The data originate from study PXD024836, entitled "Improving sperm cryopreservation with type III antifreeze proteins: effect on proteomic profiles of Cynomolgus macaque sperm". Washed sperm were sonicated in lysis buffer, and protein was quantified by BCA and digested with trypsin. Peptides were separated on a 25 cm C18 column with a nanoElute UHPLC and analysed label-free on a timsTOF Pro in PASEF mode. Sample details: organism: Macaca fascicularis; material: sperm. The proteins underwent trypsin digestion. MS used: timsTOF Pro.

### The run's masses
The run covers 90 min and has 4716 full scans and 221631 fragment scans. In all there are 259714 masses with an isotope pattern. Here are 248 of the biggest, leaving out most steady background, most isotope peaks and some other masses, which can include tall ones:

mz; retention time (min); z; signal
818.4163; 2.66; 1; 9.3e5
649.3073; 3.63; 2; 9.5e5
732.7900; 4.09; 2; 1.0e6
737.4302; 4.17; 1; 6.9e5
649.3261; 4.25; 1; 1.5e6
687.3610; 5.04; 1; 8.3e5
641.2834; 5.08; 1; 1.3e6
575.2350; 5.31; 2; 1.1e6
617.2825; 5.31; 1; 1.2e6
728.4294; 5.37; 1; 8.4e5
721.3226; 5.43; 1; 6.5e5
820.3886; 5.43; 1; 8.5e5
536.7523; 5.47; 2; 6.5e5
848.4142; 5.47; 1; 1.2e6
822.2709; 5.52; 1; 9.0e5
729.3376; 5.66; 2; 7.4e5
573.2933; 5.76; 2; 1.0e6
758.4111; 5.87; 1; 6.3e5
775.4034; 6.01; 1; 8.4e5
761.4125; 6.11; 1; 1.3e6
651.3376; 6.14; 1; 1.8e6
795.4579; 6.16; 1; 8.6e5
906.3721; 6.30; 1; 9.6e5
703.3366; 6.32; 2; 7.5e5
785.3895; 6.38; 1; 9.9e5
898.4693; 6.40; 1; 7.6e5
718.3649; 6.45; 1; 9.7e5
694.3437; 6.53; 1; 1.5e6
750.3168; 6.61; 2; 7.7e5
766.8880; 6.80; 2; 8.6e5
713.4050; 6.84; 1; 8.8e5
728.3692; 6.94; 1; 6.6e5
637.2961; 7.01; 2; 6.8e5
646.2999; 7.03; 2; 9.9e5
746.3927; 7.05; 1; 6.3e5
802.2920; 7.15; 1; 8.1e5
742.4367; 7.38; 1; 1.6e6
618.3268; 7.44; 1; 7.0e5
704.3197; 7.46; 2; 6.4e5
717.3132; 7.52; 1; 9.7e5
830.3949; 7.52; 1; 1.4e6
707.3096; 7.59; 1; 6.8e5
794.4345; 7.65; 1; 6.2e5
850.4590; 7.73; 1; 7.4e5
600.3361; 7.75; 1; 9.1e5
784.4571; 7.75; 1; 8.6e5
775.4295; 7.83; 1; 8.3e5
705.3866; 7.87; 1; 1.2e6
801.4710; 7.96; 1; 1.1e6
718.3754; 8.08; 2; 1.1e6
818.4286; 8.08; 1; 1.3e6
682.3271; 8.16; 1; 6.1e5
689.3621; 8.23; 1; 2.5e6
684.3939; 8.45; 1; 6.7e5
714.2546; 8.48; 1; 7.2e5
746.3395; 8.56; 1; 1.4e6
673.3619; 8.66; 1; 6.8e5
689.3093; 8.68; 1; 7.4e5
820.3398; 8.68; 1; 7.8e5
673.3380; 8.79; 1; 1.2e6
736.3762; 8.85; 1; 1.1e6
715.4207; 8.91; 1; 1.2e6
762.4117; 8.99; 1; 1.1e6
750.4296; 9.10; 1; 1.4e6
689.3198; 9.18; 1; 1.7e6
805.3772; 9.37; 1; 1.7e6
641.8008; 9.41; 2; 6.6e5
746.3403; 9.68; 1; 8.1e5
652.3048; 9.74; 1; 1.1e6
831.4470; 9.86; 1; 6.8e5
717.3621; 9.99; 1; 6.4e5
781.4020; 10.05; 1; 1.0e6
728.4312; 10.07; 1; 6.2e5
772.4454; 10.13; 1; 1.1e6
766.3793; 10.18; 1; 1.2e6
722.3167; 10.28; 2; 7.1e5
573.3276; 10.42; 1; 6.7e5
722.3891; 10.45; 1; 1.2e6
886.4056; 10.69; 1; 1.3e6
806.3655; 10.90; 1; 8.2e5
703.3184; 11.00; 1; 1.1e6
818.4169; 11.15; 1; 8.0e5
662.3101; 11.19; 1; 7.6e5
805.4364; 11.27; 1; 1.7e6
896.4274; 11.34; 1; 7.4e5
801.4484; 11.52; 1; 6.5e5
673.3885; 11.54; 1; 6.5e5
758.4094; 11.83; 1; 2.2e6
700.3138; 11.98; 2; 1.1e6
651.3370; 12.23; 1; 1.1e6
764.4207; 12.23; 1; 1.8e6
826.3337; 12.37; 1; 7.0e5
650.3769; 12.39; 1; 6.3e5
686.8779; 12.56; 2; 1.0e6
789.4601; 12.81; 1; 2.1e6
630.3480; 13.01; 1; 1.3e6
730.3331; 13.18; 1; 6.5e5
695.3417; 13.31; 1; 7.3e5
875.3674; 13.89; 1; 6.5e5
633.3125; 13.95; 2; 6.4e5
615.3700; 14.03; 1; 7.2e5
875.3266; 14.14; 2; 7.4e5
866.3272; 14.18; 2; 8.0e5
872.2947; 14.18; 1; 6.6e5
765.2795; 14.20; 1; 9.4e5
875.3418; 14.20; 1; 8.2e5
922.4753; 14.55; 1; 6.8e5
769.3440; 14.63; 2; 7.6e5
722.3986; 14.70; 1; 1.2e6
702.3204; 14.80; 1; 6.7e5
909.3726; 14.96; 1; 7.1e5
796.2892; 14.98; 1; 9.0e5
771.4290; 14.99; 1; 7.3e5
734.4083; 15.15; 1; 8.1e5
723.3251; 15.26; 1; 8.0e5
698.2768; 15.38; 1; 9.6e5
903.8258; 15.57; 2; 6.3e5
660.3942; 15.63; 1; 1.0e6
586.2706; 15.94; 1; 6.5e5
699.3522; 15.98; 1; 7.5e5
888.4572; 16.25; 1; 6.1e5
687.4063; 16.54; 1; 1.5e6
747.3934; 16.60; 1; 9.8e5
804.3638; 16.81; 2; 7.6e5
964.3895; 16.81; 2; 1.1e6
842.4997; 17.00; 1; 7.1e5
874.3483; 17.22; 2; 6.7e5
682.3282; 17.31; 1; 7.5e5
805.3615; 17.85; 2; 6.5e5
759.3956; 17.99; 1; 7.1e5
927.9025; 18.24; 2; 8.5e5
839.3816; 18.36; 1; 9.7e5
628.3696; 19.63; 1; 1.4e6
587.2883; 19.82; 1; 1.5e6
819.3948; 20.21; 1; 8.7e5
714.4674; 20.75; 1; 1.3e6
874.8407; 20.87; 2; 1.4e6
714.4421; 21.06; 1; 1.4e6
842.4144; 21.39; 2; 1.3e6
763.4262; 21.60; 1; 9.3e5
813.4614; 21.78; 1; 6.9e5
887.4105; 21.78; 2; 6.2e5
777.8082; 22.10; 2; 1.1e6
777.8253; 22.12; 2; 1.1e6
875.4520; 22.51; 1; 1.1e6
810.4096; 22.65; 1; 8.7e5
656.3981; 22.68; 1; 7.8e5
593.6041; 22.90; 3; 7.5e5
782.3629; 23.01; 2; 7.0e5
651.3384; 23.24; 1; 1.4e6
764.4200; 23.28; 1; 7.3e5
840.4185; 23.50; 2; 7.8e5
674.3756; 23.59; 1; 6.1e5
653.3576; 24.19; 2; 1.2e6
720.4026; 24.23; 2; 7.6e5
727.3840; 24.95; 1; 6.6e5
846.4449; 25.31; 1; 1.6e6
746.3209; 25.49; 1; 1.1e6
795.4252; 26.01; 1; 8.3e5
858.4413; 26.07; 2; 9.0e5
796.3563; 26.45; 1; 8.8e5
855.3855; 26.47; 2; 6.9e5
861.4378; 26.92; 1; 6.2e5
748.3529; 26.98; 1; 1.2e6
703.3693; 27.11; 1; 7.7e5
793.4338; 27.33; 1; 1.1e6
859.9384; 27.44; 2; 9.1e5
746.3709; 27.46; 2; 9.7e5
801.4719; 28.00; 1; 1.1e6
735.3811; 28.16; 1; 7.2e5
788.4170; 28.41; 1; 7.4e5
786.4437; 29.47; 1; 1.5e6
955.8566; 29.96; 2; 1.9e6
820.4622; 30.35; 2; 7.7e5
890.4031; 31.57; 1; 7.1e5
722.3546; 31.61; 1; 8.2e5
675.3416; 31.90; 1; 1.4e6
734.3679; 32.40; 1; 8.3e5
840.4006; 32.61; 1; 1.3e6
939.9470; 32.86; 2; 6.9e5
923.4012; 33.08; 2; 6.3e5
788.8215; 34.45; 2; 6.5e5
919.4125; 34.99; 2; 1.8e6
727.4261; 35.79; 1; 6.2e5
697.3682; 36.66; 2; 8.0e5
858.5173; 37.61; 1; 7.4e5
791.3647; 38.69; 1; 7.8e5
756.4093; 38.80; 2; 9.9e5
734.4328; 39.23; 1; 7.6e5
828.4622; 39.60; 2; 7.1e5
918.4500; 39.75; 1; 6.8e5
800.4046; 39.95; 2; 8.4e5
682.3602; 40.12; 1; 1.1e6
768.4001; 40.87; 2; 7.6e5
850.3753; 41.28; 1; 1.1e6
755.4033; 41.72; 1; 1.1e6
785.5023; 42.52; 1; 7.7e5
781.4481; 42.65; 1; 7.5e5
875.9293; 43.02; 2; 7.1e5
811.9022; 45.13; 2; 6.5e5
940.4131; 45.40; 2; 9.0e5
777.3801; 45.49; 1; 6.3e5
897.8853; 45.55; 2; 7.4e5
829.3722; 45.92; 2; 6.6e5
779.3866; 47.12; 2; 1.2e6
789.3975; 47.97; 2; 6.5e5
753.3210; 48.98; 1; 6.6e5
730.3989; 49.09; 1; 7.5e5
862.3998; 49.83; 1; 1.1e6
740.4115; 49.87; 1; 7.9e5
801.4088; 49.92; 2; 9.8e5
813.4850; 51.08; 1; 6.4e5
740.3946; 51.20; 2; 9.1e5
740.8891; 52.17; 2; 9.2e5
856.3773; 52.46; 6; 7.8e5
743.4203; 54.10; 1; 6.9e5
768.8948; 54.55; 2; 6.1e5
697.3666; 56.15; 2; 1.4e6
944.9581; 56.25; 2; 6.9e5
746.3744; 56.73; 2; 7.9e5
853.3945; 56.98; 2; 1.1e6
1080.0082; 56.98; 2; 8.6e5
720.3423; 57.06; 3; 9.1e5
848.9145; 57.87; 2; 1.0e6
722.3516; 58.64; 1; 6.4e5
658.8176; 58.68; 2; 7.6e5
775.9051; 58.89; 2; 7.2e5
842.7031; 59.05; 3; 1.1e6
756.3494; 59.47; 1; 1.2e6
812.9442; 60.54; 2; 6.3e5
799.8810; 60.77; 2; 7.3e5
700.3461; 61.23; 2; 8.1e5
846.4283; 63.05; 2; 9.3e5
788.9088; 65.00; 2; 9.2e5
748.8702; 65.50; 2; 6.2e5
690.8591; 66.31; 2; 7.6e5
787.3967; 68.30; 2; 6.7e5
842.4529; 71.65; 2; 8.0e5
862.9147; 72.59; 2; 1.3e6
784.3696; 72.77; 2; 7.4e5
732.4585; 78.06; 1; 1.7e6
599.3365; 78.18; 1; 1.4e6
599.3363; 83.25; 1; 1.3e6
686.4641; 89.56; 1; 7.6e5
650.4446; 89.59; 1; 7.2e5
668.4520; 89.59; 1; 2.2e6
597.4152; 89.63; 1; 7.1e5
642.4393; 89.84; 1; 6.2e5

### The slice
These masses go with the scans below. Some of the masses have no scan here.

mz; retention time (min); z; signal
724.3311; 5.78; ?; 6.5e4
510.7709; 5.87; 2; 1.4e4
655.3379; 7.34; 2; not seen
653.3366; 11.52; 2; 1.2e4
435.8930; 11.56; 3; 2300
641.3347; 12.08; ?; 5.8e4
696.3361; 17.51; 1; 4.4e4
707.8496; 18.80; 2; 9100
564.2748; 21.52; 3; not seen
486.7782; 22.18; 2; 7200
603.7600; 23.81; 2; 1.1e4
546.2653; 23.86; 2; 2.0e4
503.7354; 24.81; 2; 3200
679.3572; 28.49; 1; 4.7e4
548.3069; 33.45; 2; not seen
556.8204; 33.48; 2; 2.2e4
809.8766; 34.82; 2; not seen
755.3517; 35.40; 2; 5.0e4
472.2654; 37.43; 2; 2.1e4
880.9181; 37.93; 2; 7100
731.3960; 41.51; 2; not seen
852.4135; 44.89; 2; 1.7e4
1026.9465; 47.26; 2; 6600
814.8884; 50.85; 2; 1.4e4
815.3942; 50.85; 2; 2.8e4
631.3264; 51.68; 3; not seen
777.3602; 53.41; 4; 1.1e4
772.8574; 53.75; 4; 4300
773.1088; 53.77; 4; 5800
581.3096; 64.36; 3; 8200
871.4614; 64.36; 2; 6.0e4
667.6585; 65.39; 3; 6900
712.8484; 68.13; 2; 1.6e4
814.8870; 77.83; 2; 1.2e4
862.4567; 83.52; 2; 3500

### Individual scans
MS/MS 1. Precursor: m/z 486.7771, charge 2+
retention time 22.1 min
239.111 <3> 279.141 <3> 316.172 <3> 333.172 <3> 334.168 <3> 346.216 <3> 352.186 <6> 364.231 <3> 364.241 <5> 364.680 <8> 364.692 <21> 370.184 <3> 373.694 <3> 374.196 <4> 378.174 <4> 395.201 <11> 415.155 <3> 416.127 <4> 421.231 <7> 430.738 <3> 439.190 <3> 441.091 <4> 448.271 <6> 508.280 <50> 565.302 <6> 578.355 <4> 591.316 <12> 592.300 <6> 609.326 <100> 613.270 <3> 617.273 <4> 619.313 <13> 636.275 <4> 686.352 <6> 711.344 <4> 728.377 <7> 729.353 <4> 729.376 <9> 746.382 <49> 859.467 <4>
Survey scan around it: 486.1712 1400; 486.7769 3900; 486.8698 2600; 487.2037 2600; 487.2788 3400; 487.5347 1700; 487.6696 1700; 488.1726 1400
Interpreted peaks: y3 = 395.201, y4 = 508.280, y5 = 609.326, y6 = 746.382, y6(2+) = 373.694, y7 = 859.467, b3 = 364.231, b5 = 578.355, y3-NH3 = 378.174, y5-H2O = 591.316, y5-NH3 = 592.300, y6-H2O = 728.377, y6-NH3 = 729.353, y6-H2O(2+) = 364.692, y7-H2O(2+) = 421.231, b3-H2O = 346.216, int. HT = 239.111, int. LYG = 334.168
Leading candidate: LLHTLYGR, 0.99

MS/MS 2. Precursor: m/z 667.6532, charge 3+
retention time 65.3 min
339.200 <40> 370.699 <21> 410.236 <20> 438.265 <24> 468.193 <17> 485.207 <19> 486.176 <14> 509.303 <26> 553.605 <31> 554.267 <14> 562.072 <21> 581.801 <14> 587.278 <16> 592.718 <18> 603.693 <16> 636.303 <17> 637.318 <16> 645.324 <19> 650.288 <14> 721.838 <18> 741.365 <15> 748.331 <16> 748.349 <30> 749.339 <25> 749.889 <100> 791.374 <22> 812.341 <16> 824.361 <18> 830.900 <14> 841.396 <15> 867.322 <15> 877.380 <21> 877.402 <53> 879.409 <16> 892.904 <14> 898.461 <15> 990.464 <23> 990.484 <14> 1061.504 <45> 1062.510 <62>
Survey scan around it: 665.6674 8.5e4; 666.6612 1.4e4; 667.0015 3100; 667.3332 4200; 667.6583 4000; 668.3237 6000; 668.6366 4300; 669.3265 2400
Interpreted peaks: y5 = 748.349, y6 = 877.402, y7 = 990.484, y8 = 1061.504, y12(2+) = 749.889, y13(3+) = 553.605, b7 = 841.396, y10-NH3(2+) = 636.303, b7-NH3 = 824.361, int. PLQ = 339.200, int. PLQVA = 509.303
Leading candidate: EVNC[+57.0215]PLQVALEC[+57.0215]LYHR, 0.90

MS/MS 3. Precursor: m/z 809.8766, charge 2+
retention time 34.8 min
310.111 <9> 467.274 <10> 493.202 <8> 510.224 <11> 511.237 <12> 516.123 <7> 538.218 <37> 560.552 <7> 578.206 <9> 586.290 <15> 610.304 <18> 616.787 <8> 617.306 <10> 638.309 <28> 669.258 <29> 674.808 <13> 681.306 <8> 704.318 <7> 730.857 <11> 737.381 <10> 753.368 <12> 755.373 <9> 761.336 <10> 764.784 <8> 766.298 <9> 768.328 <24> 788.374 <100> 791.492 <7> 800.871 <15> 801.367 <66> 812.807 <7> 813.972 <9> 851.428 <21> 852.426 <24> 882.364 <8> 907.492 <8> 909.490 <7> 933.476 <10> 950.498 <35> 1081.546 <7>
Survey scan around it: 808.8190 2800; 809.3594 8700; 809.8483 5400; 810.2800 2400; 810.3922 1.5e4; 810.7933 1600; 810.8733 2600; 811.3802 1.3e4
Interpreted peaks: y5 = 737.381, y6 = 851.428, y7 = 950.498, y8 = 1081.546, y10(2+) = 638.309, b5 = 538.218, b6 = 669.258, b7 = 768.328, b8 = 882.364, y7-NH3 = 933.476, a5 = 510.224, precursor-H2O(2+) = 800.871, precursor-NH3(2+) = 801.367, int. DGH = 310.111
Leading candidate: DIDGHMVNLDK[+43.0058]YR, 0.35

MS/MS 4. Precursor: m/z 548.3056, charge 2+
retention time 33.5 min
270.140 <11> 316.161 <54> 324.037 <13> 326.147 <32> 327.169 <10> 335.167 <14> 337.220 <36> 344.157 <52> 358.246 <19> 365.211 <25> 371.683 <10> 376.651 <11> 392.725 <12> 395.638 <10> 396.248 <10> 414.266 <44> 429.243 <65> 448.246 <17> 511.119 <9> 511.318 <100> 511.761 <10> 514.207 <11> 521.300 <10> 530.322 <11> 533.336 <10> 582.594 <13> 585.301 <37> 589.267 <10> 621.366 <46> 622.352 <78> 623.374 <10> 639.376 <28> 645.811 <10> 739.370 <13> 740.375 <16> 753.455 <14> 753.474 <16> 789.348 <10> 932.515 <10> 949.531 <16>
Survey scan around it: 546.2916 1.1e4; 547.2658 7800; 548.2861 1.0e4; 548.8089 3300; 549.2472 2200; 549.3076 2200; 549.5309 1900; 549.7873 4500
Interpreted peaks: y4 = 414.266, y5 = 511.318, y6 = 639.376, b3 = 344.157, b5 = 585.301, b7 = 739.370, y6-NH3 = 622.352, b3-H2O = 326.147, a3 = 316.161, int. PGPI = 365.211
Leading candidate: FN[-17.0265]VIQPGPIK, 0.45

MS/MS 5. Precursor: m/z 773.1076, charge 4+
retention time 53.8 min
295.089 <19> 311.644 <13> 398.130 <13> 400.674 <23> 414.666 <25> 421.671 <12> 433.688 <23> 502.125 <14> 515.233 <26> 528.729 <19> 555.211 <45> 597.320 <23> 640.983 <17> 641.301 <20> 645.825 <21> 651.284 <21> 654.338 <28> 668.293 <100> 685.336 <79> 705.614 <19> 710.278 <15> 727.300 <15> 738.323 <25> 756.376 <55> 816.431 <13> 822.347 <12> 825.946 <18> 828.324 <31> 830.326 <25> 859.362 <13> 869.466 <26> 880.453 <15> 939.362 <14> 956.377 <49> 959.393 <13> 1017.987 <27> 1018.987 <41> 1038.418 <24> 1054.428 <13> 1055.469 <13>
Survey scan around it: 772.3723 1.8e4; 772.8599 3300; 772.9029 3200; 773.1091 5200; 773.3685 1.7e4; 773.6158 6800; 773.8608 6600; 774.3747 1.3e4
Interpreted peaks: y4 = 515.233, y6 = 685.336, y7 = 756.376, y8 = 869.466, y11(2+) = 597.320, y12(2+) = 645.825, y15(2+) = 816.431, y16(2+) = 880.453, y18(2+) = 1017.987, b5 = 555.211, b6 = 668.293, b7 = 828.324, b7(2+) = 414.666, b8 = 956.377, b9 = 1055.469, b18(2+) = 1054.428, b8-NH3 = 939.362, b9-NH3 = 1038.418
Leading candidate: SHSENLC[+57.0215]QVDC[+57.0215]QDLLN[-17.0265]PNLLAGIHC[+57.0215]AK, 0.55; else SHSENLC[+57.0215]QVDC[+57.0215]Q[-17.0265]DLLNPNLLAGIHC[+57.0215]AK, 0.10
Too few site-determining ions to place the modification firmly.

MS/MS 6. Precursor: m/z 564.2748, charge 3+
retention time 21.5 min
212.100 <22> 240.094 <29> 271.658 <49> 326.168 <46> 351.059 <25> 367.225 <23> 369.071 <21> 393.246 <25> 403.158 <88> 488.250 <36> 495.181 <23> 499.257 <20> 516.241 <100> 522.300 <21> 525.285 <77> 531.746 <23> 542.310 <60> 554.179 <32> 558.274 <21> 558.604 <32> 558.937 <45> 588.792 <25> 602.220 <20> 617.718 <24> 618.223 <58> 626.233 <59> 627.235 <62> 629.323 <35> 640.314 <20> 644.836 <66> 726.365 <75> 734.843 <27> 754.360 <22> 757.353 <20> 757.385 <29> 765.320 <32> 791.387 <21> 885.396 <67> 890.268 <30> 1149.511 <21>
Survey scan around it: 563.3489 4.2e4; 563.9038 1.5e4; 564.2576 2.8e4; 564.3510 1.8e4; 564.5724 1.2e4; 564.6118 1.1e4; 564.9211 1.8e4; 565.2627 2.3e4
Interpreted peaks: y4 = 542.310, y4(2+) = 271.658, y10(2+) = 644.836, y11(2+) = 726.365, b2 = 240.094, b3 = 403.158, b4 = 516.241, b5 = 629.323, b6 = 757.385, b9 = 1149.511, y4-NH3 = 525.285, y5-NH3 = 640.314, y6-NH3 = 754.360, a2 = 212.100, precursor-H2O(3+) = 558.274, precursor-NH3(3+) = 558.604, precursor-NH3(3+) 13C = 558.937
Leading candidate: QE[-18.0106]YLLQYNDPNRR, 0.90

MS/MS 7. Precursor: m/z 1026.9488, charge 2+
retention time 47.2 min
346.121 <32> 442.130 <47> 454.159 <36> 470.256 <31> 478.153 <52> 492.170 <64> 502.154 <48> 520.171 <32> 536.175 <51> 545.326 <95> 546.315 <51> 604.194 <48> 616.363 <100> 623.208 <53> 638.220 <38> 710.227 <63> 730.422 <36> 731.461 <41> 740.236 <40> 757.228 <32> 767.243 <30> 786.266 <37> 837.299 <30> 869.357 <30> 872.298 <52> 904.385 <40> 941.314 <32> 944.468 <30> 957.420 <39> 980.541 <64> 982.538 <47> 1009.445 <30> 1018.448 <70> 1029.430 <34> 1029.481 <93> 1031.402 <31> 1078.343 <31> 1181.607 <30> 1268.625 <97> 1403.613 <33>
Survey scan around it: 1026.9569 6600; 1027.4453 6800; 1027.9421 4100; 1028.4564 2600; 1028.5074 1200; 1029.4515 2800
Interpreted peaks: y5 = 545.326, y6 = 616.363, y11 = 1181.607, y12 = 1268.625, b5 = 478.153, b9 = 872.298, b7-H2O = 604.194, b10-H2O = 941.314, precursor-NH3(2+) = 1018.448
Leading candidate: GSMSDGSYSSDYSLAAVDLK, 0.90

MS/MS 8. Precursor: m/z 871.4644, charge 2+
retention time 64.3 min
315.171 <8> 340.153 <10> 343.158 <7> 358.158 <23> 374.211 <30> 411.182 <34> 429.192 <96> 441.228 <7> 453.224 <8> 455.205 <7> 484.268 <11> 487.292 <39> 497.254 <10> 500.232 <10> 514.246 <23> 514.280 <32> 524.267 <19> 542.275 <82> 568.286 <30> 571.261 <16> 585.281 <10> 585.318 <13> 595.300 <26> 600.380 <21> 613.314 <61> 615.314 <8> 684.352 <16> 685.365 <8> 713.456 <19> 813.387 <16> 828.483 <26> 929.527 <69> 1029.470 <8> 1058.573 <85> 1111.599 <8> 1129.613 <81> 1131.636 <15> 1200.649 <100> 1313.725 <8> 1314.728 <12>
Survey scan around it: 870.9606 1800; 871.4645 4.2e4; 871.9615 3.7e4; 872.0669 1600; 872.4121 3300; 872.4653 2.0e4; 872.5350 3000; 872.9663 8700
Interpreted peaks: y3 = 374.211, y4 = 487.292, y5 = 600.380, y6 = 713.456, y7 = 828.483, y8 = 929.527, y9 = 1058.573, y10 = 1129.613, y11 = 1200.649, y12 = 1313.725, b3 = 358.158, b4 = 429.192, b5 = 542.275, b6 = 613.314, b7 = 684.352, b8 = 813.387, b10 = 1029.470, y10-H2O = 1111.599, b3-H2O = 340.153, b4-H2O = 411.182, b5-H2O = 524.267, b6-H2O = 595.300, a5 = 514.280, a6 = 585.318, y12 13C = 1314.728
Leading candidate: EVEALAAETDLLLAQR, 0.99

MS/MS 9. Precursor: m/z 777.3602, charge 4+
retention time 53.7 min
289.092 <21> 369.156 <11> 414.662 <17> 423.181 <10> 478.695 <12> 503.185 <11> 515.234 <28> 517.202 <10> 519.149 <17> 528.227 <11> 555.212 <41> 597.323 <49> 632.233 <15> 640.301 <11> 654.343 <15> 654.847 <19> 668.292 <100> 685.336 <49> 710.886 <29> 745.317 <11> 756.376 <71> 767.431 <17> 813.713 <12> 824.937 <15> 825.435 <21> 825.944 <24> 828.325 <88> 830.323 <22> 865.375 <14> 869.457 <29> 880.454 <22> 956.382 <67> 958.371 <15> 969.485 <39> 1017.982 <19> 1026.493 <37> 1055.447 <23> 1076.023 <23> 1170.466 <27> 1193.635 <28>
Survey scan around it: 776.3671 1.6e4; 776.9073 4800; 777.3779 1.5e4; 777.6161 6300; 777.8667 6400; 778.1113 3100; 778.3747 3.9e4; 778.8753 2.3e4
Interpreted peaks: y4 = 515.234, y6 = 685.336, y7 = 756.376, y8 = 869.457, y11 = 1193.635, y11(2+) = 597.323, y12(2+) = 654.343, y13(2+) = 710.886, y14(2+) = 767.431, y15(2+) = 824.937, y18(2+) = 1026.493, y19(2+) = 1076.023, y21(3+) = 813.713, b5 = 555.212, b6 = 668.292, b7 = 828.325, b7(2+) = 414.662, b8 = 956.382, b8(2+) = 478.695, b9 = 1055.447, b9(2+) = 528.227, b10 = 1170.466, y16-NH3(2+) = 880.454, y18-NH3(2+) = 1017.982, a6 = 640.301, int. C[+57.0215]Q = 289.092, int. C[+57.0215]QVD = 503.185, int. ENLC[+57.0215] = 517.202, int. DC[+57.0215]QD = 519.149, y12(2+) 13C = 654.847, y15(2+) 13C = 825.435
Leading candidate: SHSENLC[+57.0215]QVDC[+57.0215]QDLLNPNLLAGIHC[+57.0215]AK, 0.99

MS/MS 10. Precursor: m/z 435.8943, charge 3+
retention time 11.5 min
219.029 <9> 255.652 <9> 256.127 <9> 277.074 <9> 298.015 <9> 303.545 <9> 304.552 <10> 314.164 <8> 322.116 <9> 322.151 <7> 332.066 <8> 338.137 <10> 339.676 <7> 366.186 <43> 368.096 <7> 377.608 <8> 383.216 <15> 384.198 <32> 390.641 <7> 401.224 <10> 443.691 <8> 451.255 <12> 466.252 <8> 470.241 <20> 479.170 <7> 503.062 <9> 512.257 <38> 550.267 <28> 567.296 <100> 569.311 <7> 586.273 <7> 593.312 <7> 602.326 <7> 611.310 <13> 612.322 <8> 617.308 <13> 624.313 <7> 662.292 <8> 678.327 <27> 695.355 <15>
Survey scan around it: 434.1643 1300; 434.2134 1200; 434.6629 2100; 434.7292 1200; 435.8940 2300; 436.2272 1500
Interpreted peaks: y3 = 383.216, y4 = 470.241, y5 = 567.296, y6 = 695.355, b3 = 384.198, b4 = 512.257, y5-NH3 = 550.267, y6-NH3 = 678.327, y6-NH3(2+) = 339.676, b3-H2O = 366.186, b5-H2O = 593.312, int. PSH = 322.151
Leading candidate: HFVQVQPSHAR, 0.99

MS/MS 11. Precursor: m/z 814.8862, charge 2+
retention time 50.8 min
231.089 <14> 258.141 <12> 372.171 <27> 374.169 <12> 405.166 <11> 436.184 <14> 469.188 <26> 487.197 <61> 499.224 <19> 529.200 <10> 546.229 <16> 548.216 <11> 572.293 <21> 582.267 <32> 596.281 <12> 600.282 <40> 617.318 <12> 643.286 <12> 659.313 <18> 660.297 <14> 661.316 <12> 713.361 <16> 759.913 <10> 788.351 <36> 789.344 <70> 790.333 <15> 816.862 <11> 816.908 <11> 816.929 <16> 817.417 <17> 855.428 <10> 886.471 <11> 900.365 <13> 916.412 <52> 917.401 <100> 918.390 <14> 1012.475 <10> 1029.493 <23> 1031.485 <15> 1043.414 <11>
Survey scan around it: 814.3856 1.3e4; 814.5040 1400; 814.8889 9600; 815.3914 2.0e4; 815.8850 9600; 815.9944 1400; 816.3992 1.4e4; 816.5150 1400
Interpreted peaks: y2 = 258.141, y4 = 546.229, y5 = 659.313, y6 = 788.351, y7 = 916.412, y8 = 1029.493, b4 = 487.197, b5 = 600.282, b6 = 713.361, y4-NH3 = 529.200, y8-NH3 = 1012.475, b4-H2O = 469.188, b5-H2O = 582.267, int. EEL = 372.171
Leading candidate: EVEELLQEIQC[+57.0215]E[-18.0106]K, 0.65

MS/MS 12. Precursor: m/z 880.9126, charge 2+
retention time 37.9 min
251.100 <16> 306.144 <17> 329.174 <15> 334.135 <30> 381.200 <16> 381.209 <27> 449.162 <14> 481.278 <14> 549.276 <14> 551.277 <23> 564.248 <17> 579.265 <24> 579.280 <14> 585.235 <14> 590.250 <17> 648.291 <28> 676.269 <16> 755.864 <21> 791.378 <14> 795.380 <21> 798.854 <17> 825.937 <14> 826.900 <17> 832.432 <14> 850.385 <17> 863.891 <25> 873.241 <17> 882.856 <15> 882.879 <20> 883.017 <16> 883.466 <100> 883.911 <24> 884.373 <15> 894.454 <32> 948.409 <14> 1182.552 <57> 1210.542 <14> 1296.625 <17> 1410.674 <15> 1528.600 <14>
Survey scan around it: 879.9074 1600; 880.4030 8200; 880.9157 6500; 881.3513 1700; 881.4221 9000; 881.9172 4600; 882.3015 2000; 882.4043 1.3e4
Interpreted peaks: y3 = 381.209, y7 = 795.380, y8 = 894.454, y11 = 1182.552, y14(2+) = 755.864, b2 = 251.100, b5 = 579.265, b3-H2O = 334.135, b4-NH3 = 449.162, b6-H2O = 648.291, a5 = 551.277
Leading candidate: YSTNISSNVGEEVFSK, 0.90

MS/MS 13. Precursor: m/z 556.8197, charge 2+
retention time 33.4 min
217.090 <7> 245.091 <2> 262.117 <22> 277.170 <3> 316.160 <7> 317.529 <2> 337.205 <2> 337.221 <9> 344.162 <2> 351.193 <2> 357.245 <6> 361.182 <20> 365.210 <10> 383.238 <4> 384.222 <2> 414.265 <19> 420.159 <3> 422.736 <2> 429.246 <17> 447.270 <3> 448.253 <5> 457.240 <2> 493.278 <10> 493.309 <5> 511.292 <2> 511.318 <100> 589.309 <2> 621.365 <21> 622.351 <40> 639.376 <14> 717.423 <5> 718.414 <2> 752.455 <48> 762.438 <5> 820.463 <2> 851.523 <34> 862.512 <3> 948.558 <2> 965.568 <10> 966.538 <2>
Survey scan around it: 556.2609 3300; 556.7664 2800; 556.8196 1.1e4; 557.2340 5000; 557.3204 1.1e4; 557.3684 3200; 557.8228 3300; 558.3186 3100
Interpreted peaks: y3 = 357.245, y4 = 414.265, y5 = 511.318, y6 = 639.376, y7 = 752.455, y8 = 851.523, y9 = 965.568, b2 = 262.117, b3 = 361.182, b9 = 966.538, y6-NH3 = 622.351, b2-NH3 = 245.091, b3-NH3 = 344.162, b4-NH3 = 457.240
Leading candidate: FNVIQPGPIK, 0.99

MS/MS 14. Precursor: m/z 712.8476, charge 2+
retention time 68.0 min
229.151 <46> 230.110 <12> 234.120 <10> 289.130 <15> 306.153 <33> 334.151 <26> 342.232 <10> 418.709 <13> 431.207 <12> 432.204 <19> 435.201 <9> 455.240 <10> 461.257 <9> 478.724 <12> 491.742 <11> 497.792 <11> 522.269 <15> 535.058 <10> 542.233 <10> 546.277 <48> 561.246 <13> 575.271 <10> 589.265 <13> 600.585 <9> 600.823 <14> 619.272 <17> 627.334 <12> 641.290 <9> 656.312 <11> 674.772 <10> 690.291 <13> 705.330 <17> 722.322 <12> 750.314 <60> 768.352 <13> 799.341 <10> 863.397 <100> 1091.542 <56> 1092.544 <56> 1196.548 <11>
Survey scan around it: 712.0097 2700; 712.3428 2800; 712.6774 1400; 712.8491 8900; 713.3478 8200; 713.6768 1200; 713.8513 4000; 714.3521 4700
Interpreted peaks: y2 = 229.151, y3 = 342.232, y10 = 1091.542, y10(2+) = 546.277, b2 = 334.151, b3 = 431.207, b9(2+) = 542.233, b10 = 1196.548, a2 = 306.153, int. PEGPTH = 619.272, y10 13C = 1092.544
Leading candidate: WFPEGPTHMLPL, 0.50

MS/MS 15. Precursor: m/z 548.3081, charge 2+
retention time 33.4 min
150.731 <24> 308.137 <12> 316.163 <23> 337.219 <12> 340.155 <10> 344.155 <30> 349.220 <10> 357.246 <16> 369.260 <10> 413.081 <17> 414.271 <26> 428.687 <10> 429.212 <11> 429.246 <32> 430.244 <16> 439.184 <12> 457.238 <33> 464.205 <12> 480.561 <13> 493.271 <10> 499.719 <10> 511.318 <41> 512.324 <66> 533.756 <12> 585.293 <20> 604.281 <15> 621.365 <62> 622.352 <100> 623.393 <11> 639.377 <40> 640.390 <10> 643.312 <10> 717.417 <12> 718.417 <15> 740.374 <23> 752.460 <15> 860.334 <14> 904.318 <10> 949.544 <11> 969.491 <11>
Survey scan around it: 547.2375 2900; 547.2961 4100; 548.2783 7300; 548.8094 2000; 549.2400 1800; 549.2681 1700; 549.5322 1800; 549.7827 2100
Against scan 13, this peptide measures about 17.02 Da lighter. The peaks in common include scan 13's y3, y4, y5, y6 and y7. Shifted by that mass: scan 13's b3 to 344.155.
Interpreted peaks: y3 = 357.246, y4 = 414.271, y5 = 511.318, y6 = 639.377, y7 = 752.460, b3 = 344.155, b4 = 457.238, b5 = 585.293, y6-NH3 = 622.352, a3 = 316.163, a4 = 429.246
Leading candidate: FN[-17.0265]VIQPGPIK, 0.70

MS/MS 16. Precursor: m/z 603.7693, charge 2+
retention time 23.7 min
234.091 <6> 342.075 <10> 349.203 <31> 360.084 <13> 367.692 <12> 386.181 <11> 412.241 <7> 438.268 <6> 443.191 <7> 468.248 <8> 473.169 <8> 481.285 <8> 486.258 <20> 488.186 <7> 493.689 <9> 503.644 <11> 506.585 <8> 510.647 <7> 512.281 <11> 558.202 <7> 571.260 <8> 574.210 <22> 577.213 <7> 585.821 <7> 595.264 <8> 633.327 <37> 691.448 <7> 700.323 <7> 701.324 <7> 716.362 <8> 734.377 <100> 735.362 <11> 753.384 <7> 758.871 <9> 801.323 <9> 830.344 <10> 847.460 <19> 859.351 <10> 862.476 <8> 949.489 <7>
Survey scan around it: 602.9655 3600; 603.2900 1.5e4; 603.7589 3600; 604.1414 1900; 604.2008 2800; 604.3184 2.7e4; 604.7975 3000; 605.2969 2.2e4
Interpreted peaks: y3 = 349.203, y4 = 486.258, y5 = 633.327, y6 = 734.377, y6(2+) = 367.692, y7 = 847.460, b3 = 360.084, b4 = 473.169, b5 = 574.210, y4-H2O = 468.248, y6-H2O = 716.362, b3-H2O = 342.075, precursor-NH3(2+) = 595.264, int. TFH = 386.181
Leading candidate: C[+39.9949]SEITFHTTK, 0.70

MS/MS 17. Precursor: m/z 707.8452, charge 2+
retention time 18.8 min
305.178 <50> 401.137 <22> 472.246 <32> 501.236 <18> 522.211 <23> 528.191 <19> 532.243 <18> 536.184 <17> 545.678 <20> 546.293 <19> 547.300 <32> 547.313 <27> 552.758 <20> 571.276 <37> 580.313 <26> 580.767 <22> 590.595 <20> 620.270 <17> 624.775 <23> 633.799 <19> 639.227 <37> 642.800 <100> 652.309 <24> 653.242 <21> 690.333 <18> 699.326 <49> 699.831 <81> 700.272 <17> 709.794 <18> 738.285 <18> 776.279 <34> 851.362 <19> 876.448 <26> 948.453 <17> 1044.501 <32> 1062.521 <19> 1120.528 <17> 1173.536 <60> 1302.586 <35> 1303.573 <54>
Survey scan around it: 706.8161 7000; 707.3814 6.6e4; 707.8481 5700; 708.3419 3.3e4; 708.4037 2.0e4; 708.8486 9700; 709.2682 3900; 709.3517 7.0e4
Interpreted peaks: -
Leading candidate: unidentified

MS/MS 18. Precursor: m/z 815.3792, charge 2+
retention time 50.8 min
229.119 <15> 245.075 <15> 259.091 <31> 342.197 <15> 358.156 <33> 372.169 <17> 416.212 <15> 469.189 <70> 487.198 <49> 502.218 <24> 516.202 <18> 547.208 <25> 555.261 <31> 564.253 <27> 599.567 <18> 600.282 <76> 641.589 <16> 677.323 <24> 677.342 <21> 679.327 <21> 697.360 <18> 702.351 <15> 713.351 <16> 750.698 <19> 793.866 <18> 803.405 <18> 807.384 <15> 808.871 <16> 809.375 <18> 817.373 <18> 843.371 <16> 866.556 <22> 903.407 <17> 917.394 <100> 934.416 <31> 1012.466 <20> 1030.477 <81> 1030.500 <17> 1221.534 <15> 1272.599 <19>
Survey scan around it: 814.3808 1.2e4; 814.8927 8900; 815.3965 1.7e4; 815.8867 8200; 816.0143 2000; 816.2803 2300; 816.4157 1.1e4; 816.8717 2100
Interpreted peaks: y5 = 677.323, y7 = 917.394, y8 = 1030.477, y10 = 1272.599, b2 = 229.119, b3 = 358.156, b4 = 487.198, b5 = 600.282, y4-NH3 = 547.208, y8-H2O = 1012.466, b4-H2O = 469.189, int. EE = 259.091
Leading candidate: EVEELLQ[-17.0265]EIQC[+57.0215]EK, 0.65; else EVEELLQEIQ[-17.0265]C[+57.0215]EK, 0.05
Too few site-determining ions to place the modification firmly.

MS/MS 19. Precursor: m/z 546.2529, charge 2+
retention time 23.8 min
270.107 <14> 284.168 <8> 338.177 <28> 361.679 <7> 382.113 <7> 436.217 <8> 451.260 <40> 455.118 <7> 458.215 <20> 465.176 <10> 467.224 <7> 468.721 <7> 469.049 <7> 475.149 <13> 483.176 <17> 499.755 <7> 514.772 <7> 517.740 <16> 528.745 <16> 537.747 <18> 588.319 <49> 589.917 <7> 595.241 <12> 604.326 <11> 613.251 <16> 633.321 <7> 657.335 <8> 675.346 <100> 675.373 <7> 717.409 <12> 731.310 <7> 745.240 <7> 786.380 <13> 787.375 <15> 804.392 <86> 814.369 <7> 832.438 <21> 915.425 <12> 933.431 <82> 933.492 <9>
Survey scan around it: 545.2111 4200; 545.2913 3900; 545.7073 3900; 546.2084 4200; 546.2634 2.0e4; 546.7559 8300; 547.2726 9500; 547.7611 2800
Interpreted peaks: y2 = 338.177, y3 = 451.260, y4 = 588.319, y5 = 675.346, y6 = 804.392, y7 = 933.431, y7(2+) = 467.224, y8(2+) = 517.740, y5-H2O = 657.335, y6-H2O = 786.380, y6-NH3 = 787.375, y7-H2O = 915.425, y7-H2O(2+) = 458.215, b3-H2O = 270.107, precursor-NH3(2+) = 537.747, int. EESH = 483.176
Leading candidate: GTEESHIYR, 0.99

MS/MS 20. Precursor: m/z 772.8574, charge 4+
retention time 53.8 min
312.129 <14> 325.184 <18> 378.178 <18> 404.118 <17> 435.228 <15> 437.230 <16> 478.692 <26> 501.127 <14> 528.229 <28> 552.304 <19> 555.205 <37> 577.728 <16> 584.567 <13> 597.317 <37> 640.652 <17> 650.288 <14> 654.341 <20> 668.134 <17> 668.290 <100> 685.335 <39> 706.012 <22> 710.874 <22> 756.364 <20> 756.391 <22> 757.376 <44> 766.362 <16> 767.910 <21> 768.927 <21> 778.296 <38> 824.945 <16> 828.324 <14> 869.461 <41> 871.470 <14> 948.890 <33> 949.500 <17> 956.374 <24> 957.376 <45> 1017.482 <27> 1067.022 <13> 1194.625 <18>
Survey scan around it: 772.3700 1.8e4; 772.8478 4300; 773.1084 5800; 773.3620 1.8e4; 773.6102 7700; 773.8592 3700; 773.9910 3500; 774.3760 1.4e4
Compared with scan 9, the neutral mass is about 18.01 Da lighter. Shared peaks include that scan's b9(2+), y6, y7, y8, y11(2+), y12(2+), y13(2+) and y15(2+). Shifted by that mass, divided by the ion's charge: that scan's y18(2+) to 1017.482, y19(2+) to 1067.022.
Interpreted peaks: y3 = 378.178, y6 = 685.335, y7 = 756.391, y8 = 869.461, y8(2+) = 435.228, y11(2+) = 597.317, y12(2+) = 654.341, y13(2+) = 710.874, y15(2+) = 824.945, y18(2+) = 1017.482, y19(2+) = 1067.022, b3 = 312.129, b5 = 555.205, b6 = 668.290, b7 = 828.324, b8 = 956.374, b8(2+) = 478.692, b9(2+) = 528.229, b13(2+) = 778.296, b6-H2O = 650.288, int. LNP = 325.184, int. C[+57.0215]QD = 404.118
Leading candidate: SHSENLC[+57.0215]QVD[-18.0106]C[+57.0215]QDLLNPNLLAGIHC[+57.0215]AK, 0.65; else SHSENLC[+57.0215]QVDC[+57.0215]QD[-18.0106]LLNPNLLAGIHC[+57.0215]AK, 0.25
Too few site-determining ions to place the modification firmly.

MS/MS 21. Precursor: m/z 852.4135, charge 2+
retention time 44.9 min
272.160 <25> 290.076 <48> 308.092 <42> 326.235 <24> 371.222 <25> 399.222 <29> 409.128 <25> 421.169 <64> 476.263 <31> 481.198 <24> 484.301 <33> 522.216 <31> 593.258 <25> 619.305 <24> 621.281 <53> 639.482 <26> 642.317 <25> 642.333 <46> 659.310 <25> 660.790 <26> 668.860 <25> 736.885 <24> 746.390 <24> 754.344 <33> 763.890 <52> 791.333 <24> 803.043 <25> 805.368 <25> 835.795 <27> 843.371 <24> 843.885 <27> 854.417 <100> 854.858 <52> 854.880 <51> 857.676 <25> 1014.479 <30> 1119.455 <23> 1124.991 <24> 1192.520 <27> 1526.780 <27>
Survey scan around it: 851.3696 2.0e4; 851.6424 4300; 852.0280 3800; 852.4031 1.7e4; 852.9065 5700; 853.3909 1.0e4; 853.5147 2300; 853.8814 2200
Interpreted peaks: y2 = 308.092, y3 = 421.169, y4 = 522.216, y5 = 621.281, y10 = 1192.520, b4 = 399.222, b12(2+) = 642.333, y2-H2O = 290.076, a4 = 371.222, precursor-NH3(2+) = 843.885
Leading candidate: VEGLLGC[+57.0215]KPEVTIEC[+57.0215], 0.85

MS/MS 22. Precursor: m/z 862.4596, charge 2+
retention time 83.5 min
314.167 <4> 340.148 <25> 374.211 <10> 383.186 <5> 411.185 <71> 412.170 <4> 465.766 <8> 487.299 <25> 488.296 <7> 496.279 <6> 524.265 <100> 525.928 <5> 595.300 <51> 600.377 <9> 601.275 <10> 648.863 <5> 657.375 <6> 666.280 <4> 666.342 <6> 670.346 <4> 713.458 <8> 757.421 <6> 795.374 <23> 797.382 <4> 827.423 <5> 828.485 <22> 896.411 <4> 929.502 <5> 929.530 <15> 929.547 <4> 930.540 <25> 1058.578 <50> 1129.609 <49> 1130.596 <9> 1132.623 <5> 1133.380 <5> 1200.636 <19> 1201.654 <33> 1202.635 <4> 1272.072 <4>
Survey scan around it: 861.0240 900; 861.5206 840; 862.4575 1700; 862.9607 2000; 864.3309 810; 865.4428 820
Compared with scan 8, the neutral mass is about 18.01 Da lighter. Shared peaks include scan 8's y4, y5, y6, y7, y8, y9, y10 and y11. Shifted by that mass: scan 8's b3 to 340.148, b4 to 411.185, b5 to 524.265, b6 to 595.300, b7 to 666.342.
Interpreted peaks: y3 = 374.211, y4 = 487.299, y5 = 600.377, y6 = 713.458, y7 = 828.485, y8 = 929.547, y9 = 1058.578, y10 = 1129.609, y11 = 1200.636, y12(2+) = 657.375, y14(2+) = 757.421, b3 = 340.148, b4 = 411.185, b5 = 524.265, b6 = 595.300, b7 = 666.342, b8 = 795.374, b9 = 896.411, y12-NH3(2+) = 648.863, a4 = 383.186, int. EAL = 314.167
Leading candidate: [-18.0106]-EVEALAAETDLLLAQR, 0.75

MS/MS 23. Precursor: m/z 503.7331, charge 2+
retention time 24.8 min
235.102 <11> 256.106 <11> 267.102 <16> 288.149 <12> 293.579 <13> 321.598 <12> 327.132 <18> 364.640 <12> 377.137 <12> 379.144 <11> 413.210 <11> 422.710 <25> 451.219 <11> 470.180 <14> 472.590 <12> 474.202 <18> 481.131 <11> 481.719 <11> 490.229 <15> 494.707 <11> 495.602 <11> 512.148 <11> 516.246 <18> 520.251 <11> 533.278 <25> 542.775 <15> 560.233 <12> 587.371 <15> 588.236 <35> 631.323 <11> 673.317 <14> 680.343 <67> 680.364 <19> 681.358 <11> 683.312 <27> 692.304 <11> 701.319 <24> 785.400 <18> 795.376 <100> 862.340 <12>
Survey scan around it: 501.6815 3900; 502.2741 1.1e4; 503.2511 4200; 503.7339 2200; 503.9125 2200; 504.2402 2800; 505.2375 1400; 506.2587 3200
Interpreted peaks: y4 = 533.278, y5 = 680.364, y6 = 795.376, b3 = 327.132, b4 = 474.202, b5 = 588.236, b6 = 701.319, y2-H2O = 288.149, y4-NH3 = 516.246, b6-H2O = 683.312, int. DFNL = 490.229
Leading candidate: QT[-18.0106]DFNLMR, 0.85

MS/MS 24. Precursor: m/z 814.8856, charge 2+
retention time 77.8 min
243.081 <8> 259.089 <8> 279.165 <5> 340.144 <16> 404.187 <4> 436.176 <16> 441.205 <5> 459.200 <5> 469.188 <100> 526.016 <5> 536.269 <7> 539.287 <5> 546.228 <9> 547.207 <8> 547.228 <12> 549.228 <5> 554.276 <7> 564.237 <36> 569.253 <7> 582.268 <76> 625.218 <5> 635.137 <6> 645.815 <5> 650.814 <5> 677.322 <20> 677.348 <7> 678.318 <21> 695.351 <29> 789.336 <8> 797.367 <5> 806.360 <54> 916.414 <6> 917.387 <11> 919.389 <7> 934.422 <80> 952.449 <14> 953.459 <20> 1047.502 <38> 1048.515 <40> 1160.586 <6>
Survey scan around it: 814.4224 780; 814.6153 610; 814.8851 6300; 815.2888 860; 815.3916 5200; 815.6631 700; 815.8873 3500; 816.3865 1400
Interpreted peaks: y3 = 436.176, y4 = 564.237, y5 = 677.322, y6 = 806.360, y7 = 934.422, y8 = 1047.502, y9 = 1160.586, b3 = 340.144, b4 = 469.188, b5 = 582.268, b6 = 695.351, b8 = 952.449, y4-H2O = 546.228, y4-NH3 = 547.207, y6-NH3 = 789.336, y7-H2O = 916.414, y7-NH3 = 917.387, y7-NH3(2+) = 459.200, b6-H2O = 677.348, b9-NH3 = 1048.515, a5 = 554.276, int. EE = 259.089
Leading candidate: [-18.0106]-EVEELLQEIQC[+57.0215]EK, 0.75

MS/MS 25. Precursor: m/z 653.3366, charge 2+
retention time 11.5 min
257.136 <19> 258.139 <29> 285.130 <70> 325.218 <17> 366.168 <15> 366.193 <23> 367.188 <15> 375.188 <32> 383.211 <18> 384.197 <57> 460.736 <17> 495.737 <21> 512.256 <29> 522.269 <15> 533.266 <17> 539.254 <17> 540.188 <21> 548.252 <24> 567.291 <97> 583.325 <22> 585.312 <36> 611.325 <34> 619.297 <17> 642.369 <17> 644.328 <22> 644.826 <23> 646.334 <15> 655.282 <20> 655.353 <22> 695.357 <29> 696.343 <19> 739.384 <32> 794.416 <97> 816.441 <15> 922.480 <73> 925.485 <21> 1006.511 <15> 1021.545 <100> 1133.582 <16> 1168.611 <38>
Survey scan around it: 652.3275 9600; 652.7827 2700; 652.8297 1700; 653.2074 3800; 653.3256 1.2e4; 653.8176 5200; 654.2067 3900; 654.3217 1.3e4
The same neutral mass as scan 10, in a different charge state and at about the same time. Shared peaks include that scan's b3, b4, y3, y5 and y6.
Interpreted peaks: y3 = 383.211, y5 = 567.291, y6 = 695.357, y7 = 794.416, y8 = 922.480, y9 = 1021.545, y10 = 1168.611, b2 = 285.130, b3 = 384.197, b4 = 512.256, b5 = 611.325, b6 = 739.384, b3-H2O = 366.193, a2 = 257.136, precursor-H2O(2+) = 644.328, precursor-NH3(2+) = 644.826
Leading candidate: HFVQVQPSHAR, 0.99

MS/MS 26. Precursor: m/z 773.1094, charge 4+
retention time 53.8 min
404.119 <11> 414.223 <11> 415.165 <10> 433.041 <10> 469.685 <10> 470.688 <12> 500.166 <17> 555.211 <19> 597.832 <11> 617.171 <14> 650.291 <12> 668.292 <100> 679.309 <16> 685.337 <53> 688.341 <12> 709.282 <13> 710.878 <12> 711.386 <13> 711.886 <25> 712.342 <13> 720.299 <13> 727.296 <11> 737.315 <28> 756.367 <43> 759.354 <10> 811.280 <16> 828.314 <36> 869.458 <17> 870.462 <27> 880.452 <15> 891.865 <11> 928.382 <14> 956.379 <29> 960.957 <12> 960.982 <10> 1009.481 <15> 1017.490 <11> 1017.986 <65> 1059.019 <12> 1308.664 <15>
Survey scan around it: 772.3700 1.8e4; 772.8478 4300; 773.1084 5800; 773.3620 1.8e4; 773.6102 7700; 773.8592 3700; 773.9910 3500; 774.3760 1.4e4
Interpreted peaks: y6 = 685.337, y7 = 756.367, y8 = 869.458, y13(2+) = 710.878, y16(2+) = 880.452, y18(2+) = 1017.986, b5 = 555.211, b6 = 668.292, b7 = 828.314, b8 = 956.379, b15(2+) = 891.865, b8-H2O(2+) = 469.685, a8 = 928.382, y13(2+) 13C = 711.386
Leading candidate: SHSENLC[+57.0215]QVDC[+57.0215]Q[-17.0265]DLLNPNLLAGIHC[+57.0215]AK, 0.35

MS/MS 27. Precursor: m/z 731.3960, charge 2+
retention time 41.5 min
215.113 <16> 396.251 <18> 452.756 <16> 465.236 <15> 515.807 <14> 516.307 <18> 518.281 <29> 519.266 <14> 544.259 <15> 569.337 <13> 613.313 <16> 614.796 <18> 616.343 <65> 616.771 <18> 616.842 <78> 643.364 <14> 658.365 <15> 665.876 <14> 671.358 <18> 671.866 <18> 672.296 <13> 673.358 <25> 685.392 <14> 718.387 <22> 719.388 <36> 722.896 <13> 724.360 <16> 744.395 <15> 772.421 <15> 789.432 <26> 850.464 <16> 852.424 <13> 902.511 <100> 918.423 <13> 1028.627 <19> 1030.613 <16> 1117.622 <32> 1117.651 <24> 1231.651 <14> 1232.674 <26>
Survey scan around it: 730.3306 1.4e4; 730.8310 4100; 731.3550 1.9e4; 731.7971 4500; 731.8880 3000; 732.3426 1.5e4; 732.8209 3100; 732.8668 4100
Interpreted peaks: y4 = 518.281, y6 = 718.387, y7 = 789.432, y8 = 902.511, y9 = 1030.613, y9(2+) = 515.807, y10 = 1117.651, y11(2+) = 616.343, y12(2+) = 665.876, b6 = 673.358, b7 = 744.395, y7-NH3 = 772.421, precursor-NH3(2+) = 722.896, y9(2+) 13C = 516.307, y11(2+) 13C = 616.842
Leading candidate: MVNSKLATVEELK, 0.99

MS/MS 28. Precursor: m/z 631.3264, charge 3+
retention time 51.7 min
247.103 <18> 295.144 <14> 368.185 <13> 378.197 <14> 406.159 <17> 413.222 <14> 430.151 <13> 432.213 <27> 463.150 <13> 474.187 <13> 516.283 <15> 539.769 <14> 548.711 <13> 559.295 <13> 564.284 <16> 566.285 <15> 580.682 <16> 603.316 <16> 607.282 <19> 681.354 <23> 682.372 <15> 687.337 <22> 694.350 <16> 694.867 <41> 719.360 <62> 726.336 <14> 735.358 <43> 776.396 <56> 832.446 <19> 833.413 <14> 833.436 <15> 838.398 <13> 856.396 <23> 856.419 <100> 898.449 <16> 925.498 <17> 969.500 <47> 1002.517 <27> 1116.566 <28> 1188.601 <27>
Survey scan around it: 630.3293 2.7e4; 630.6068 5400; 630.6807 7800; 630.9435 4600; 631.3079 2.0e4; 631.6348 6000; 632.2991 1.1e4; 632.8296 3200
Interpreted peaks: y3 = 432.213, y6 = 719.360, y7 = 856.419, y8 = 969.500, y9 = 1116.566, y12(2+) = 694.350, y14(2+) = 832.446, b7 = 776.396, b12(2+) = 681.354, y7-H2O = 838.398, b6-H2O = 687.337, int. LYT = 378.197
Leading candidate: PMLYTVAFLHSTVQER, 0.90

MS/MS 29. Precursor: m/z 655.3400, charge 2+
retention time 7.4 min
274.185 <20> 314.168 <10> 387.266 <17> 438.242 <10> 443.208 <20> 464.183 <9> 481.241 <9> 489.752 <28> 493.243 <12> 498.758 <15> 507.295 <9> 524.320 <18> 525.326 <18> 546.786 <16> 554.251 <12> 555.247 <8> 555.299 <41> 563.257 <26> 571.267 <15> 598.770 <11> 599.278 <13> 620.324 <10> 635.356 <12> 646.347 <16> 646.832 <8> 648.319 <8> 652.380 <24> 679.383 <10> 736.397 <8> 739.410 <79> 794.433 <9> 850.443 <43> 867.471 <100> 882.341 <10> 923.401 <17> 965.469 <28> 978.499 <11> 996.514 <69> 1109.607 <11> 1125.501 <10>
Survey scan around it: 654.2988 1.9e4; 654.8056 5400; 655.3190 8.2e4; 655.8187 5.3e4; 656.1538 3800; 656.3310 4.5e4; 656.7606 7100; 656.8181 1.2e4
Interpreted peaks: y2 = 274.185, y3 = 387.266, y4 = 524.320, y5 = 652.380, y6 = 739.410, y7 = 867.471, y8 = 996.514, y8(2+) = 498.758, y9 = 1109.607, y9(2+) = 555.299, b3 = 314.168, b4 = 443.208, b5 = 571.267, b8 = 923.401, y4-NH3 = 507.295, y5-NH3 = 635.356, y7-NH3 = 850.443, y8-H2O = 978.499, y8-H2O(2+) = 489.752, y9-NH3(2+) = 546.786, precursor-NH3(2+) = 646.832
Leading candidate: AEIEQSQHIVR, 0.99

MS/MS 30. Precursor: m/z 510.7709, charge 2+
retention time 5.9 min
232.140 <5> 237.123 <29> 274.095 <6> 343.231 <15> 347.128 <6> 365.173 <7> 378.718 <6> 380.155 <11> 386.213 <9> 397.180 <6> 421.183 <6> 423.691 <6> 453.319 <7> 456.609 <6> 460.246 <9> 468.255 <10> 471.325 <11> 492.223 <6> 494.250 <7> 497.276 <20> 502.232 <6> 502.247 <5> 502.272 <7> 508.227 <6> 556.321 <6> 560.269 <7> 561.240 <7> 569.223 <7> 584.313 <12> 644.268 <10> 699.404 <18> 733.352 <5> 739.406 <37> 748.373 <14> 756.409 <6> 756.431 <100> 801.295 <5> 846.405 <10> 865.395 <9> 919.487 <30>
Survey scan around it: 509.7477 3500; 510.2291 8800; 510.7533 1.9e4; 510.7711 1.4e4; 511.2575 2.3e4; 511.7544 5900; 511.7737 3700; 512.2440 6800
Interpreted peaks: y3 = 343.231, y4 = 471.325, y6 = 699.404, y7 = 756.431, y7(2+) = 378.718, y8 = 919.487, y8(2+) = 460.246, y7-NH3 = 739.406, a2 = 237.123
Leading candidate: TYGNNKPVK, 0.99

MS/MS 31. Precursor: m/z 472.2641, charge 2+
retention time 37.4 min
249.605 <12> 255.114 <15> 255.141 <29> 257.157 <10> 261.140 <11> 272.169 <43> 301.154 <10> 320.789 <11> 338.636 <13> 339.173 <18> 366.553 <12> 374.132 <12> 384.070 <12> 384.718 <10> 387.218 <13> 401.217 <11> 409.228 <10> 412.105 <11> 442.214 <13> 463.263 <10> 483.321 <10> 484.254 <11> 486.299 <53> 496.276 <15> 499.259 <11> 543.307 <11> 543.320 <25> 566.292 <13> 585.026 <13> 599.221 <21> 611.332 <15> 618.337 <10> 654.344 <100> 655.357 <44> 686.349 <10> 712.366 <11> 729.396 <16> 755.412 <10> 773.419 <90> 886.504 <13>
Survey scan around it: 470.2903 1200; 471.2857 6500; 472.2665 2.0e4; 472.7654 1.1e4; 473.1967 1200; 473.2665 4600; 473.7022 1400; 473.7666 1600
Interpreted peaks: y2 = 272.169, y4 = 486.299, y5 = 543.320, y7 = 773.419, y7(2+) = 387.218, y8 = 886.504, b4 = 401.217, y2-NH3 = 255.141, y7-H2O = 755.412, b7-H2O = 654.344, precursor-H2O(2+) = 463.263
Leading candidate: GLFT[-18.0106]GLTPR, 0.90

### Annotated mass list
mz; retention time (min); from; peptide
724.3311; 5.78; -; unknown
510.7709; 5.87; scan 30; TYGNNKPVK
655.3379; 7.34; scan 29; AEIEQSQHIVR
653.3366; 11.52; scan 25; HFVQVQPSHAR
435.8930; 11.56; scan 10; HFVQVQPSHAR
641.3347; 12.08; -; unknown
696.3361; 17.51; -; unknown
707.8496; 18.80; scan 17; unknown
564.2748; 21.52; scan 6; QE[-18.0106]YLLQYNDPNRR
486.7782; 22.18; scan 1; LLHTLYGR
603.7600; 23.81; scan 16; C[+39.9949]SEITFHTTK (uncertain)
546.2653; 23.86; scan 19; GTEESHIYR
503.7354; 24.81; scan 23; QT[-18.0106]DFNLMR
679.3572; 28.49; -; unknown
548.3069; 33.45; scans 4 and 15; FN[-17.0265]VIQPGPIK (uncertain)
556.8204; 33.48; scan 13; FNVIQPGPIK
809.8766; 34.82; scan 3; DIDGHMVNLDK[+43.0058]YR (only a guess)
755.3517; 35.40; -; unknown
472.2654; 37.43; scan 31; GLFT[-18.0106]GLTPR
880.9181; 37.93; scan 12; YSTNISSNVGEEVFSK
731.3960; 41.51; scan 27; MVNSKLATVEELK
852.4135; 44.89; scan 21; VEGLLGC[+57.0215]KPEVTIEC[+57.0215]
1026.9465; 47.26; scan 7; GSMSDGSYSSDYSLAAVDLK
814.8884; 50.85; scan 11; EVEELLQEIQC[+57.0215]E[-18.0106]K (uncertain)
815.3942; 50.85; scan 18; EVEELLQ[-17.0265]EIQC[+57.0215]EK (uncertain)
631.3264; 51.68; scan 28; PMLYTVAFLHSTVQER
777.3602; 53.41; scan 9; SHSENLC[+57.0215]QVDC[+57.0215]QDLLNPNLLAGIHC[+57.0215]AK
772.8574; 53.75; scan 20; SHSENLC[+57.0215]QVD[-18.0106]C[+57.0215]QDLLNPNLLAGIHC[+57.0215]AK (site uncertain)
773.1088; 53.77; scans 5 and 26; SHSENLC[+57.0215]QVDC[+57.0215]QDLLN[-17.0265]PNLLAGIHC[+57.0215]AK (uncertain)
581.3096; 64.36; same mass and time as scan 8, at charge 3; EVEALAAETDLLLAQR
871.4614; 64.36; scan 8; EVEALAAETDLLLAQR
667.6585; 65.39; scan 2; EVNC[+57.0215]PLQVALEC[+57.0215]LYHR
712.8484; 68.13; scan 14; WFPEGPTHMLPL (only a guess)
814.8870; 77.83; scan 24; [-18.0106]-EVEELLQEIQC[+57.0215]EK (uncertain)
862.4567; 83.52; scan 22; [-18.0106]-EVEALAAETDLLLAQR (uncertain)